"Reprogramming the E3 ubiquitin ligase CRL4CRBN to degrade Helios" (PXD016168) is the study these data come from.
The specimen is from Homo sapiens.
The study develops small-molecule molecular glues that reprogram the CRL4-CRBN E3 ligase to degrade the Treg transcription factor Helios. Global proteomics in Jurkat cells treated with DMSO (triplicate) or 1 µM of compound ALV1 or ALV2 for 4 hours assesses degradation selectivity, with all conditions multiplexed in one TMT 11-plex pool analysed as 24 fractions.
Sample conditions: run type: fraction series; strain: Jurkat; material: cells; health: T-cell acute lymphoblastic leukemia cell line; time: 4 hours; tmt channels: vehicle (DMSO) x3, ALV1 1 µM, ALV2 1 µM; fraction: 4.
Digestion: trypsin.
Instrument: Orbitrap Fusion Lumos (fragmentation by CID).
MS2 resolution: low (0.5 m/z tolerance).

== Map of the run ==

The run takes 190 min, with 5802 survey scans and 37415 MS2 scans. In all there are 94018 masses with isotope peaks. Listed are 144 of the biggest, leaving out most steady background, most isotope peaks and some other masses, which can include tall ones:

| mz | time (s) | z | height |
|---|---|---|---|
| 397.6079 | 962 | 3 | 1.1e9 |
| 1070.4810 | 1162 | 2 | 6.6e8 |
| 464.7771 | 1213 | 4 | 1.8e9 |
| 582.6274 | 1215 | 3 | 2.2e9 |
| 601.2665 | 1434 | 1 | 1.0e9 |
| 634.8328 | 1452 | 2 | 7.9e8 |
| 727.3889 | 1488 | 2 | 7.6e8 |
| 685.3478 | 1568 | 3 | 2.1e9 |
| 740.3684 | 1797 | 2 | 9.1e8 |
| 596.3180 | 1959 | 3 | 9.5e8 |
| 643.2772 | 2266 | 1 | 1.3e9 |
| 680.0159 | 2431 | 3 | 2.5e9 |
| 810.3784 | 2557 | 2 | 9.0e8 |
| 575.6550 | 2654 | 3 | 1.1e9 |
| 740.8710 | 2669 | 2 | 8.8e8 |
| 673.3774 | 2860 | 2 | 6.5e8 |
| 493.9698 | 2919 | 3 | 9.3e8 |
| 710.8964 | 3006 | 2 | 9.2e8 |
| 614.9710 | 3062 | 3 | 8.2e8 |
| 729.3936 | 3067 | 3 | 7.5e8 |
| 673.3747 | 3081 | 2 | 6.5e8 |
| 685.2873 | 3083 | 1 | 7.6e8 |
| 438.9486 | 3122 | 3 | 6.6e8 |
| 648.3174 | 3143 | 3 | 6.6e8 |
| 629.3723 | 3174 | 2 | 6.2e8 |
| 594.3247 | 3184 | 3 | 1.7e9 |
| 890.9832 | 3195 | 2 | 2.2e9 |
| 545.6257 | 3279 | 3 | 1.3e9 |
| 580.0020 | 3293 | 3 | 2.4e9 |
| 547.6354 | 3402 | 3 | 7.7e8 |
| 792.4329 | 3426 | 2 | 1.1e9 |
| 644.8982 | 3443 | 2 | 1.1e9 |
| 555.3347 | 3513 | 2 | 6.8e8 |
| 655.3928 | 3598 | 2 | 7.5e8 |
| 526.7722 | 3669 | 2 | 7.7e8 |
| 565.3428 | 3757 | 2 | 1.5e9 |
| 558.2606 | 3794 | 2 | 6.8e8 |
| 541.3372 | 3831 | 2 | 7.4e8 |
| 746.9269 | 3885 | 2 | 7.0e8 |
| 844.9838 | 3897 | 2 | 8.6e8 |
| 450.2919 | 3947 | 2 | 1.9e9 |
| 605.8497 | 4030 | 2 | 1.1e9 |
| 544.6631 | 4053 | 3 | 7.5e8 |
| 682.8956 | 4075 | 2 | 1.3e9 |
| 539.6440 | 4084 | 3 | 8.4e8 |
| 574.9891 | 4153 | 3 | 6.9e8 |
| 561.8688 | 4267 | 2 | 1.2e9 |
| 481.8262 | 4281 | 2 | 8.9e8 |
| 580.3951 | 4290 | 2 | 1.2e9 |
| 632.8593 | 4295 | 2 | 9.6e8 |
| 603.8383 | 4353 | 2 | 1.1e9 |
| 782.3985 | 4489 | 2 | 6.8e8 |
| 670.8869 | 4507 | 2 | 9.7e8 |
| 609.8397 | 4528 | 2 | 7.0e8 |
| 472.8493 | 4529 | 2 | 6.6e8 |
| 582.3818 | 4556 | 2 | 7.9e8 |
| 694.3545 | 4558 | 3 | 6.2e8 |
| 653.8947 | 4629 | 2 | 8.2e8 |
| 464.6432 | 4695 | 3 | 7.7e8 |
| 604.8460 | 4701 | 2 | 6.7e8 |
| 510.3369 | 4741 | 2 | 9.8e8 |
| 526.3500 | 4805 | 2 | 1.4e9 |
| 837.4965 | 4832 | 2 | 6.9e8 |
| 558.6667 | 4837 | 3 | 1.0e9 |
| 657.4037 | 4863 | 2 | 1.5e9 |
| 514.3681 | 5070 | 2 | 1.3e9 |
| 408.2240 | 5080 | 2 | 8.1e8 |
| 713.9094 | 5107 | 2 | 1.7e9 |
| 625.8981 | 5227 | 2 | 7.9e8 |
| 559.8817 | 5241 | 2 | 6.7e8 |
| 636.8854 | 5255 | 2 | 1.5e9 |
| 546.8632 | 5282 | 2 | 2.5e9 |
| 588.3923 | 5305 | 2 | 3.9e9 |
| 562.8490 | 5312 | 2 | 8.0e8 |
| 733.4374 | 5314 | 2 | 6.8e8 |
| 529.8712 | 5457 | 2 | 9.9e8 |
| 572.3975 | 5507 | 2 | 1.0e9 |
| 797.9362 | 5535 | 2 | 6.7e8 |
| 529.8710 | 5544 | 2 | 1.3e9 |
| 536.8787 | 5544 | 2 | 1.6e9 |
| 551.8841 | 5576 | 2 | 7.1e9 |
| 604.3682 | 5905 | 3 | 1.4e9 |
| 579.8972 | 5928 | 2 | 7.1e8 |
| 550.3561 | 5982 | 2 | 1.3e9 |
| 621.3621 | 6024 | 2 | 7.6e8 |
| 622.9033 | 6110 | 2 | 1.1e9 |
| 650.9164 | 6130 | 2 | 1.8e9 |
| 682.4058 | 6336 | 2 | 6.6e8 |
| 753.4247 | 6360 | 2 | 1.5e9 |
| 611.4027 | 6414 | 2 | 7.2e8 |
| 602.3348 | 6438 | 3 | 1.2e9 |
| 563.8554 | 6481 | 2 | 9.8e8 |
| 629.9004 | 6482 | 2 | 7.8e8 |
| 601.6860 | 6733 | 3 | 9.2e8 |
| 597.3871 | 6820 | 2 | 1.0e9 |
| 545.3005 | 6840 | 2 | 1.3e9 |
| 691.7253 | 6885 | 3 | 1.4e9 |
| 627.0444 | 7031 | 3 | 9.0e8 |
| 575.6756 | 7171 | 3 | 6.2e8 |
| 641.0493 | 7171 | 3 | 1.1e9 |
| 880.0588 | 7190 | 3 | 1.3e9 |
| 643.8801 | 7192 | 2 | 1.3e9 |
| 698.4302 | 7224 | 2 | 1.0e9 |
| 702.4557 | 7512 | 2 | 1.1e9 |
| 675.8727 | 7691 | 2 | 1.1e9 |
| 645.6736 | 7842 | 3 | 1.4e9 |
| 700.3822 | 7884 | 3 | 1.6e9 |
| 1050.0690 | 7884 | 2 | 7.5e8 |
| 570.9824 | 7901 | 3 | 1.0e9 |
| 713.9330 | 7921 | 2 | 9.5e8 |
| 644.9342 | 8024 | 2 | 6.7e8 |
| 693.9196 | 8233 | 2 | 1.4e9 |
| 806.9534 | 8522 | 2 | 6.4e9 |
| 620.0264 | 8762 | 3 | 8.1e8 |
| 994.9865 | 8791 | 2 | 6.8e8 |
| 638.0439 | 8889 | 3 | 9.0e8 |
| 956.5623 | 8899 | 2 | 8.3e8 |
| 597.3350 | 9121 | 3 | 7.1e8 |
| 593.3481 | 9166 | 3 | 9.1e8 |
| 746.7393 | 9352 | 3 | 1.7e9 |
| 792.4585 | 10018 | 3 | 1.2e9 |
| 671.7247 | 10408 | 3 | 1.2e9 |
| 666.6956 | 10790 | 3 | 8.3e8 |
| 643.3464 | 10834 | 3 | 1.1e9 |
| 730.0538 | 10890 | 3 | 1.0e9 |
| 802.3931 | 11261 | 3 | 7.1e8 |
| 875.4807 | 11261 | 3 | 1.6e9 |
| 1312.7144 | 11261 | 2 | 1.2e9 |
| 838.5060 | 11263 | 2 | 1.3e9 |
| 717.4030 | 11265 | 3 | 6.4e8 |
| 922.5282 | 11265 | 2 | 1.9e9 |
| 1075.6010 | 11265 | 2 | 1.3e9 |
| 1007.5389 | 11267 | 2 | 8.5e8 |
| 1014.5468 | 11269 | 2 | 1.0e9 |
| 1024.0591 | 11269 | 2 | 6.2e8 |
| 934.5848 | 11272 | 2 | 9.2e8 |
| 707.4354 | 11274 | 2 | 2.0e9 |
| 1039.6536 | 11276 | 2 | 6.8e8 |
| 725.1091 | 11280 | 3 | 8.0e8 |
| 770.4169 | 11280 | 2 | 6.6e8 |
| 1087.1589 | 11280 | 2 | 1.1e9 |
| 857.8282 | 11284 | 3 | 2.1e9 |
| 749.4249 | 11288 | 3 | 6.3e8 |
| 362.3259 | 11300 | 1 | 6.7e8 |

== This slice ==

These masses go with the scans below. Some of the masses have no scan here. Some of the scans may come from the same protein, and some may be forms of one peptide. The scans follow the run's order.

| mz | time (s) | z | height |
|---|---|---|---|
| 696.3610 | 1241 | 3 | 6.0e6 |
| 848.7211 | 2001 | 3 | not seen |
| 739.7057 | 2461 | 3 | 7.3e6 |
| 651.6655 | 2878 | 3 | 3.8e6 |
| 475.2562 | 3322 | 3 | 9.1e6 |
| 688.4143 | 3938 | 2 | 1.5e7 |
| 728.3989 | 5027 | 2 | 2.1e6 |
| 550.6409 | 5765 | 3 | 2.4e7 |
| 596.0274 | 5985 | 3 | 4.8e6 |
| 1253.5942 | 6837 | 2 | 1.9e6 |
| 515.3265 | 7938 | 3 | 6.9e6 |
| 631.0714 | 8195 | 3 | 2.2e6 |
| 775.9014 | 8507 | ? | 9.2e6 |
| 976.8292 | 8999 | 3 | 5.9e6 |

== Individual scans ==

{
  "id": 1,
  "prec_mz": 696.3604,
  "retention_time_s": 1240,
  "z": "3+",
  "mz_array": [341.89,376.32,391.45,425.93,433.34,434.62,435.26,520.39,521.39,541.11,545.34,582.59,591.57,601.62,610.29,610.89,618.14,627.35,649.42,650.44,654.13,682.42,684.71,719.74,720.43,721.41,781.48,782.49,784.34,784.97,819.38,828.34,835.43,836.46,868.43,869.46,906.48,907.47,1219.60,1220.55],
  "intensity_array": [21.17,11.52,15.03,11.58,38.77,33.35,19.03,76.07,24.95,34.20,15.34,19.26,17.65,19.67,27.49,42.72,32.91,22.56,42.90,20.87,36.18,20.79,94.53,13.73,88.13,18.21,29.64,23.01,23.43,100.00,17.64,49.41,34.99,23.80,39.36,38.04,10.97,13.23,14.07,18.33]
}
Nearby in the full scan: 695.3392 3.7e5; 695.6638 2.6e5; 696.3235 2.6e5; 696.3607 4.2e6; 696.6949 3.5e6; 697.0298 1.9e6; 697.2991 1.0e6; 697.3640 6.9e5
Peak identities: y1 (376.32) | y2 (433.34) | y3 (520.39) | y4 (649.42) | y5 (720.43) | y6 (835.43) | y7 (906.48) | y10 (1219.60) | y10++ (610.29) | y11++ (654.13) | b3 (545.34) | b4 (682.42) | b4++ (341.89) | b5 (781.48) | b5++ (391.45) | b6 (868.43) | b8++ (541.11) | b9++ (591.57) | b11++ (684.71) | b12++ (719.74) | b13++ (784.34) | b14++ (828.34) | b9-H2O++ (582.59) | b14-H2O++ or b14-NH3++ (819.38) | y3 iso1 (521.39) | y4 iso1 (650.44) | y5 iso1 (721.41)
Interpretation: (+229.16)-SVEHVSPDTADAESGK(+229.16), confident, 99%
Protein: RB1-inducible coiled-coil protein 1 (RB1CC1, Q8TDY2)

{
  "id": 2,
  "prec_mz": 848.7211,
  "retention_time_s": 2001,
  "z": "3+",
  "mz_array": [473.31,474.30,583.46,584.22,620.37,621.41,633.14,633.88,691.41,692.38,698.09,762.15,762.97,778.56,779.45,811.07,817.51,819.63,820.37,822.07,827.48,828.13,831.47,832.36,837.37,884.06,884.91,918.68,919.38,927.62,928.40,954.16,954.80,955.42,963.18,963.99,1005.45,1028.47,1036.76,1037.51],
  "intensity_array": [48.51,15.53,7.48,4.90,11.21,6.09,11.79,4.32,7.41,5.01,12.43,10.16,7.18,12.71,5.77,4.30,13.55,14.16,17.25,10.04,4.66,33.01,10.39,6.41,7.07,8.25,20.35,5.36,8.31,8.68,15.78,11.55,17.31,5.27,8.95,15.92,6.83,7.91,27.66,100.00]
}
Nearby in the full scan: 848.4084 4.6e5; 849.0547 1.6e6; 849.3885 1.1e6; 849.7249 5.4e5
Peak identities: y2 (473.31) | y4 (691.41) | y5 (778.56) | b8++ (633.14) | b10++ (762.15) | b11++ (819.63) | b12++ (884.06) | b13++ (927.62) | b14++ (963.18) | b15++ (1036.76) | y7-NH3 (1005.45) | y3 or b3-H2O (620.37) | y14++ or b14-H2O++ (954.16) | y2 iso1 (474.30) | y5 iso1 (779.45)
Interpretation: (+229.16)-C(+57.02)TFC(+57.02)HTEVEEDESAM(+15.99)PK(+229.16), confident, 99%
Protein: General transcription factor IIE subunit 1 (GTF2E1, P29083)

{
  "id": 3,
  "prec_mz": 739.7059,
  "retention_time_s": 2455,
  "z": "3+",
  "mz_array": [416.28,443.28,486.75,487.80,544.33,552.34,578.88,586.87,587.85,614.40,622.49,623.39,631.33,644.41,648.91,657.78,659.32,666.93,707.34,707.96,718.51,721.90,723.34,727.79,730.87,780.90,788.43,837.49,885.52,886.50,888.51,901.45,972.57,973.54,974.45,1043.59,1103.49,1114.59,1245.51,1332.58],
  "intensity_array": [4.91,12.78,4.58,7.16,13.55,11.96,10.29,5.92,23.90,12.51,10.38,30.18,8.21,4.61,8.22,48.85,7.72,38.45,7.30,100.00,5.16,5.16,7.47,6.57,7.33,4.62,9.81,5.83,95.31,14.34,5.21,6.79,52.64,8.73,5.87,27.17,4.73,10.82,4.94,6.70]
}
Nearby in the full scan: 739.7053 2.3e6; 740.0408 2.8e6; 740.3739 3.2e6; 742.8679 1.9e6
Peak identities: y3 (416.28) | y7 (885.52) | y7++ (443.28) | y8 (972.57) | y8++ (486.75) | y9 (1043.59) | y10 (1114.59) | y11++ (622.49) | b4 (659.32) | b7++ (487.80) | b8 (1103.49) | b8++ (552.34) | b9++ (587.85) | b10 (1245.51) | b10++ (623.39) | b11 (1332.58) | b11++ (666.93) | b13++ (780.90) | b15++ (901.45) | b9-H2O++ (578.88) | b10-H2O++ (614.40) | b11-H2O++ (657.78) | a4 (631.33) | y4 or b3 (544.33) | y6 or b5 (788.43) | y7 iso1 (886.50) | y8 iso1 (973.54)
Interpretation: GK(+229.16)EDEGEEAASPMLQIQR, confident, 99%
Protein: Cytoplasmic dynein 1 heavy chain 1 (DYNC1H1, Q14204)

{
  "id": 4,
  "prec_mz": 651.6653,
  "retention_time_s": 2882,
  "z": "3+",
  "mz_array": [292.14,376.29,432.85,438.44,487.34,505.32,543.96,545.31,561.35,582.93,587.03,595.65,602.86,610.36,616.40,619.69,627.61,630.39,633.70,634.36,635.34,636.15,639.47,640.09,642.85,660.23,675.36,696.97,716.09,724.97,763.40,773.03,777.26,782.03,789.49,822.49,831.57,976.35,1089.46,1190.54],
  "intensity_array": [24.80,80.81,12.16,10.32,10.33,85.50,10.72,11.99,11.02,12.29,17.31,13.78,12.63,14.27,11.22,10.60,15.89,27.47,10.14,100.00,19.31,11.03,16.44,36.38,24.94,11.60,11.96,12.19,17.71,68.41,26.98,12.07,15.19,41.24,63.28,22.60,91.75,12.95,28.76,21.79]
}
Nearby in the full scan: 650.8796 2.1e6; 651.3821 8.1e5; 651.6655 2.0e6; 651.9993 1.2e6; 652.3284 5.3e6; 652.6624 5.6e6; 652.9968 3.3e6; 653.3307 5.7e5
Peak identities: y1 (376.29) | y2 (505.32) | y3 (634.36) | y4 (763.40) | y5++ (432.85) | y11++ (782.03) | y12++ (831.57) | b2 (292.14) | b8 (976.35) | b9 (1089.46) | b10 (1190.54) | b10++ (595.65) | b11++ (660.23) | b12++ (724.97) | b13++ (789.49) | y2-H2O (487.34) | y3-H2O (616.40) | y11-H2O++ (773.03) | y12-H2O++ (822.49) | b10-H2O++ (587.03)
Interpretation: YQVGVHYELTEEEK(+229.16), confident, 99%
Protein: Cytoplasmic dynein 1 heavy chain 1 (DYNC1H1, Q14204)

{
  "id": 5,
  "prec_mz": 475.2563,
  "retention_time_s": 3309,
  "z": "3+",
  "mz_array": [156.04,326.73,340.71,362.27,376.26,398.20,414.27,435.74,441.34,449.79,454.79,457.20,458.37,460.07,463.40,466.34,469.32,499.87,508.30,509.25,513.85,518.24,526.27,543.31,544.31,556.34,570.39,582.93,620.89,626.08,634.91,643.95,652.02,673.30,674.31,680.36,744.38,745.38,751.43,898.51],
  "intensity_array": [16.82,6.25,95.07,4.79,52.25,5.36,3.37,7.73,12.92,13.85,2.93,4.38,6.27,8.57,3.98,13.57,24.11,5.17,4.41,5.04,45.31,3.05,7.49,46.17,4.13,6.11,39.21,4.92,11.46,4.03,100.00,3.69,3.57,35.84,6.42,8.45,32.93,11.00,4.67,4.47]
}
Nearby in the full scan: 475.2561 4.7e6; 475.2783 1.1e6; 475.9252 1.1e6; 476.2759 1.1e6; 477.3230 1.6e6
Peak identities: y1 (156.04) | y3 (398.20) | y4 (526.27) | y5 (673.30) | y6 (744.38) | y7++ (441.34) | b2 (414.27) | b3 (543.31) | b4 (680.36) | b4++ (340.71) | b5 (751.43) | b5++ (376.26) | b6 (898.51) | b6++ (449.79) | b7++ (513.85) | b8++ (570.39) | b9++ (634.91) | y4-H2O (508.30) | y4-NH3 (509.25) | precursor-H2O+++ (469.32) | b3 iso1 (544.31) | y5 iso1 (674.31) | y6 iso1 (745.38)
Interpretation: (+229.16)-ALEHAFQLEH, confident, 99%
Protein: Cytoplasmic dynein 1 heavy chain 1 (DYNC1H1, Q14204)

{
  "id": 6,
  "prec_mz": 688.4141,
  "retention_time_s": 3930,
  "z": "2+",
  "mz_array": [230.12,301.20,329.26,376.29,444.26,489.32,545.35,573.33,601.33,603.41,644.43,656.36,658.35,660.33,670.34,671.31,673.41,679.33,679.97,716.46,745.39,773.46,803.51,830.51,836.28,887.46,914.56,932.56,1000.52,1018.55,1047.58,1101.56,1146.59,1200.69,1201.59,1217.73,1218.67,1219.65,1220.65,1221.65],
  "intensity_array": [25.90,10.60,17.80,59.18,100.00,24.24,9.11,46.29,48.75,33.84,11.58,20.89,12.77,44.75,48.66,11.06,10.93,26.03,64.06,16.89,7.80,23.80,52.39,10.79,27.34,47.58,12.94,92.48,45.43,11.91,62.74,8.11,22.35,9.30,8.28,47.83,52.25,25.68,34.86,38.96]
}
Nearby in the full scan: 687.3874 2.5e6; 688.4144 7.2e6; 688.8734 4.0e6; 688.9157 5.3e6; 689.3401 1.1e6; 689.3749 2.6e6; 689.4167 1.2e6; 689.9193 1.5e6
Peak identities: y1 (376.29) | y2 (489.32) | y3 (603.41) | y4 (716.46) | y5 (803.51) | y6 (932.56) | y7 (1047.58) | b1 (329.26) | b2 (444.26) | b3 (573.33) | b4 (660.33) | b5 (773.46) | b6 (887.46) | b7 (1000.52) | y6-H2O (914.56) | a1 (301.20) | a3 (545.35) | a5 (745.39) | precursor-H2O++ (679.33)
Interpretation: (+229.16)-VDESLNIK(+229.16), confident, 99%
Protein: AT-rich interactive domain-containing protein 4B (ARID4B, Q4LE39)

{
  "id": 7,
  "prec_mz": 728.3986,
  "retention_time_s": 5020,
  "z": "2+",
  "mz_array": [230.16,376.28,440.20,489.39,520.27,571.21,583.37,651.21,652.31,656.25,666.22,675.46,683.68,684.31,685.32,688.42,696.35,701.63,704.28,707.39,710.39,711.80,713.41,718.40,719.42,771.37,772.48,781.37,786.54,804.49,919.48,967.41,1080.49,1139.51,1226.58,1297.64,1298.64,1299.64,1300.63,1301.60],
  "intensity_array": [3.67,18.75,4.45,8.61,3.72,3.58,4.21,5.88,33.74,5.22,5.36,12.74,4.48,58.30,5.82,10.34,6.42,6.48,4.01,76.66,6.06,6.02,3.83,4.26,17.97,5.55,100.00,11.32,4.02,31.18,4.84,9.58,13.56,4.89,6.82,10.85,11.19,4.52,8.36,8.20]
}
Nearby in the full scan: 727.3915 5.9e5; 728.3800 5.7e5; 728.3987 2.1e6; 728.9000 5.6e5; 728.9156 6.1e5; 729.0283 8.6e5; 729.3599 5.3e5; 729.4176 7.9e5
Peak identities: y1 (376.28) | y2 (489.39) | y3 (675.46) | y4 (804.49) | y5 (919.48) | y7 (1139.51) | b4 (652.31) | b5 (781.37) | b6 (967.41) | b7 (1080.49) | y4-H2O (786.54) | b3-NH3 (520.27) | precursor-H2O++ (719.42)
Interpretation: (+229.16)-SGYDEWIK(+229.16), confident, 99%
Protein: a variant or close relative of AT-rich interactive domain-containing protein 4B (ARID4B, Q4LE39)

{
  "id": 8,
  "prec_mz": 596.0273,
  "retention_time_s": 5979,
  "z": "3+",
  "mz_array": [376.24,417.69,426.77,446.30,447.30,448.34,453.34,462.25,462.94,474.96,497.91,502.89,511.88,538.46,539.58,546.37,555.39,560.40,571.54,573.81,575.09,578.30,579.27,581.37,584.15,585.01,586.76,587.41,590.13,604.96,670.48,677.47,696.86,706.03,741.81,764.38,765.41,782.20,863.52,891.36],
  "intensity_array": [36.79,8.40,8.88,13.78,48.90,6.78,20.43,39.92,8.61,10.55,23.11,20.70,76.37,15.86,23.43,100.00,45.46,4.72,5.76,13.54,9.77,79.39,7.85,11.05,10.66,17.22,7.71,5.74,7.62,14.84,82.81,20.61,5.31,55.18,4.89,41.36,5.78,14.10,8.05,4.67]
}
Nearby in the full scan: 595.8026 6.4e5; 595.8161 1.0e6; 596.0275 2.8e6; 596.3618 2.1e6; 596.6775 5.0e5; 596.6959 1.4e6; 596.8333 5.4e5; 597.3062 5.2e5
Peak identities: y1 (376.24) | y2 (447.30) | y3 (578.30) | y4 (677.47) | y5 (764.38) | y6 (863.52) | b3 (581.37) | b6++ (426.77) | b7++ (462.25) | b8++ (511.88) | b9++ (555.39) | b10++ (604.96) | b11++ (670.48) | b12++ (706.03) | y3-H2O (560.40) | b6-H2O++ (417.69) | b7-H2O++ (453.34) | b8-H2O++ (502.89) | b12-H2O++ (696.86) | precursor-H2O+++ (590.13) | y2 iso1 (448.34) | y3 iso1 (579.27) | y5 iso1 (765.41)
Interpretation: (+229.16)-LTHLGTAVSVMAK(+229.16), confident, 99%
Protein: RB1-inducible coiled-coil protein 1 (RB1CC1, Q8TDY2)

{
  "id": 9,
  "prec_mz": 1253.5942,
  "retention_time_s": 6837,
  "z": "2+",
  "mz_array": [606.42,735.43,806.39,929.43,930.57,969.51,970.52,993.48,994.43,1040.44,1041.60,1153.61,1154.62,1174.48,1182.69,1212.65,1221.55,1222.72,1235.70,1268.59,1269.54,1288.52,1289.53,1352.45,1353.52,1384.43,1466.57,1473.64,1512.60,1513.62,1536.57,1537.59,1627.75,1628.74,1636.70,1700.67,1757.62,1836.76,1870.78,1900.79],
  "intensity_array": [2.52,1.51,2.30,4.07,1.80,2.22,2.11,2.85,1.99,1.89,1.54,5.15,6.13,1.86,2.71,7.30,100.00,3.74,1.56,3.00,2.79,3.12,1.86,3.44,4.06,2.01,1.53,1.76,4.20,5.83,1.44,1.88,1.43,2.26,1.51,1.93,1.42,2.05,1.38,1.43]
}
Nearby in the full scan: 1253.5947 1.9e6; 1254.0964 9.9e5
Peak identities: y3 (606.42) | y4 (735.43) | y5 (806.39) | y6 (969.51) | y8 (1153.61) | y9 (1268.59) | y11 (1512.60) | b6 (993.48) | b9 (1352.45) | b6 iso1 (994.43) | y9 iso1 (1269.54)
Interpretation: (+229.16)-M(+15.99)QMLEDEDDLAYAETEK(+229.16) isolated at M+1, tentative, 50%; else (+229.16)-MQ(+0.98)M(+15.99)LEDEDDLAYAETEK(+229.16), doubtful, 20%; else (+229.16)-MQM(+15.99)LEDEDDLAYAETEK(+229.16) isolated at M+1, doubtful, 20%
Protein: Cytoplasmic dynein 1 heavy chain 1 (DYNC1H1, Q14204)

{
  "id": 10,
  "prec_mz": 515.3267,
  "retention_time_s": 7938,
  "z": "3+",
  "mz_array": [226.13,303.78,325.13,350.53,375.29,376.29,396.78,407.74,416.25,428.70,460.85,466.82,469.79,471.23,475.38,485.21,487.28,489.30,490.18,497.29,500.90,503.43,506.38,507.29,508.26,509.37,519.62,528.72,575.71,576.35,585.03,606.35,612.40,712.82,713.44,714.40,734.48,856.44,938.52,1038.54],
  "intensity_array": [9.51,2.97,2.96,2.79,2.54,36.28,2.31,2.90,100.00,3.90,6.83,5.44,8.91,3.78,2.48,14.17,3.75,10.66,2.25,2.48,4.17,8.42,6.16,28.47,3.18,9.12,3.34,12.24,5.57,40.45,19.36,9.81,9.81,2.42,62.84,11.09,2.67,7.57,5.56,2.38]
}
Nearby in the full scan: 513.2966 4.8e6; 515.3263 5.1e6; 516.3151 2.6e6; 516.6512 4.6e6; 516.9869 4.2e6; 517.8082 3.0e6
Peak identities: y1 (376.29) | y2 (507.29) | y3 (606.35) | y3++ (303.78) | y4 (734.48) | y5++ (416.25) | y6++ (466.82) | b4 (612.40) | b5 (713.44) | b7 (938.52) | b7++ (469.79) | b9++ (585.03) | y2-H2O (489.30) | b6-H2O++ (396.78) | b7-H2O++ (460.85) | a3 (471.23) | precursor-H2O+++ (509.37) | y2-H2O iso1 (490.18) | y2 iso1 (508.26) | b5 iso1 (714.40)
Interpretation: (+229.16)-LVGITPQVMK(+229.16), confident, 99%
Protein: Vacuolar protein sorting-associated protein 8 homolog (VPS8, Q8N3P4)

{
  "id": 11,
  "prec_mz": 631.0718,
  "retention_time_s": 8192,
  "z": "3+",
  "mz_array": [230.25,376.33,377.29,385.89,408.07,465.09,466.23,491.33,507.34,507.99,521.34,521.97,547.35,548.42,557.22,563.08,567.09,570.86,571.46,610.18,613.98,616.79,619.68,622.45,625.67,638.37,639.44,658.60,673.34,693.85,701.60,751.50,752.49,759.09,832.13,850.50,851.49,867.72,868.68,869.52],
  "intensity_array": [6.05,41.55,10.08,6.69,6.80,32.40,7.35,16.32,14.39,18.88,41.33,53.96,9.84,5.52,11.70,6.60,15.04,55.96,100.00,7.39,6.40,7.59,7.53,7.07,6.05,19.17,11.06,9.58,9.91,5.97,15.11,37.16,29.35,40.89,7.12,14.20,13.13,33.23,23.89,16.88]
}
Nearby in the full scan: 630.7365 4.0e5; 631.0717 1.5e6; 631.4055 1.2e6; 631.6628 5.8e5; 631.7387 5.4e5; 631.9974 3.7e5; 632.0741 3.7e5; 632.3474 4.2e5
Peak identities: y1 (376.33) | y2 (491.33) | y3 (638.37) | y4 (751.50) | y5 (850.50) | b4++ (465.09) | b5++ (521.34) | b6++ (570.86) | y1 iso1 (377.29)
Interpretation: (+229.16)-K(+229.16)LNNLVLFDK(+229.16), confident, 99%
Protein: Small ribosomal subunit protein eS25 (RPS25, P62851)

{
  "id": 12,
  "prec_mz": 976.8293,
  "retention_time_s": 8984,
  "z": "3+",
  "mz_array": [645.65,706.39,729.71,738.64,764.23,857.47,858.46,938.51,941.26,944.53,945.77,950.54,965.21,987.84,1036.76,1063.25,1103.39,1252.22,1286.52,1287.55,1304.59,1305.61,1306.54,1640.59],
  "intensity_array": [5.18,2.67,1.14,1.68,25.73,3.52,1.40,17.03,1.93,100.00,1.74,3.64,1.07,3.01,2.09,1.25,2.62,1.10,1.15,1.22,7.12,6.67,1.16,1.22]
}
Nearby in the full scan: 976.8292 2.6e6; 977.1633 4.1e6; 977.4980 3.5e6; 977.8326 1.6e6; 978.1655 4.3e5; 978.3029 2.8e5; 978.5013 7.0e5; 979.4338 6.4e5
Peak identities: y6 (706.39) | y12 (1304.59) | y18++ (1036.76) | b6 (857.47) | b9++ (645.65) | y18-H3PO4++ (987.84) | b12-H3PO4++ (764.23) | b15-H2O++ (938.51) | precursor-H3PO4+++ (944.53) | b6 iso1 (858.46) | y12 iso1 (1305.61)
Interpretation: (+229.16)-VNVTVDYIRPAS(+79.97)PATETVPAFSER, tentative, 60%
Protein: Staphylococcal nuclease domain-containing protein 1 (SND1, Q7KZF4), if the peptide is right

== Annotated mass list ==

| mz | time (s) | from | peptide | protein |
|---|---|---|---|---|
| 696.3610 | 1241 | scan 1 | (+229.16)-SVEHVSPDTADAESGK(+229.16) | RB1CC1 |
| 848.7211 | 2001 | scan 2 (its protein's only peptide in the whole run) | (+229.16)-C(+57.02)TFC(+57.02)HTEVEEDESAM(+15.99)PK(+229.16) | GTF2E1 (rests on one peptide) |
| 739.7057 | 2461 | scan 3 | GK(+229.16)EDEGEEAASPMLQIQR | DYNC1H1 |
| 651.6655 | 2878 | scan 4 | YQVGVHYELTEEEK(+229.16) | DYNC1H1 |
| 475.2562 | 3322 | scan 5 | (+229.16)-ALEHAFQLEH | DYNC1H1 |
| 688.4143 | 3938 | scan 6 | (+229.16)-VDESLNIK(+229.16) | ARID4B |
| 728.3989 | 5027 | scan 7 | (+229.16)-SGYDEWIK(+229.16) | a variant or close relative of ARID4B |
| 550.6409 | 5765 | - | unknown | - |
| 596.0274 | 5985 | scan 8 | (+229.16)-LTHLGTAVSVMAK(+229.16) | RB1CC1 |
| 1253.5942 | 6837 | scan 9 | (+229.16)-M(+15.99)QMLEDEDDLAYAETEK(+229.16) isolated at M+1 (modification uncertain) | DYNC1H1 |
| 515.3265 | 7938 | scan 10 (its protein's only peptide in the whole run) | (+229.16)-LVGITPQVMK(+229.16) | VPS8 (rests on one peptide) |
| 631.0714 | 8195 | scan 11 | (+229.16)-K(+229.16)LNNLVLFDK(+229.16) | RPS25 |
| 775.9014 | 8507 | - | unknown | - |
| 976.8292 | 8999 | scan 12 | (+229.16)-VNVTVDYIRPAS(+79.97)PATETVPAFSER (uncertain) | SND1, if the peptide is right |

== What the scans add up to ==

- Scans 1 and 8: 2 peptides of RB1-inducible coiled-coil protein 1 (RB1CC1, Q8TDY2). These scans cover residues 189-201 and 261-276 of its 1594 residues.
- Scans 3, 4, 5 and 9: 4 peptides of Cytoplasmic dynein 1 heavy chain 1 (DYNC1H1, Q14204). These scans cover residues 1004-1017, 2400-2417, 2436-2445 and 4346-4362 of its 4646 residues.
- Scans 6 and 7: 2 peptides of AT-rich interactive domain-containing protein 4B (ARID4B, Q4LE39) or of its close relatives.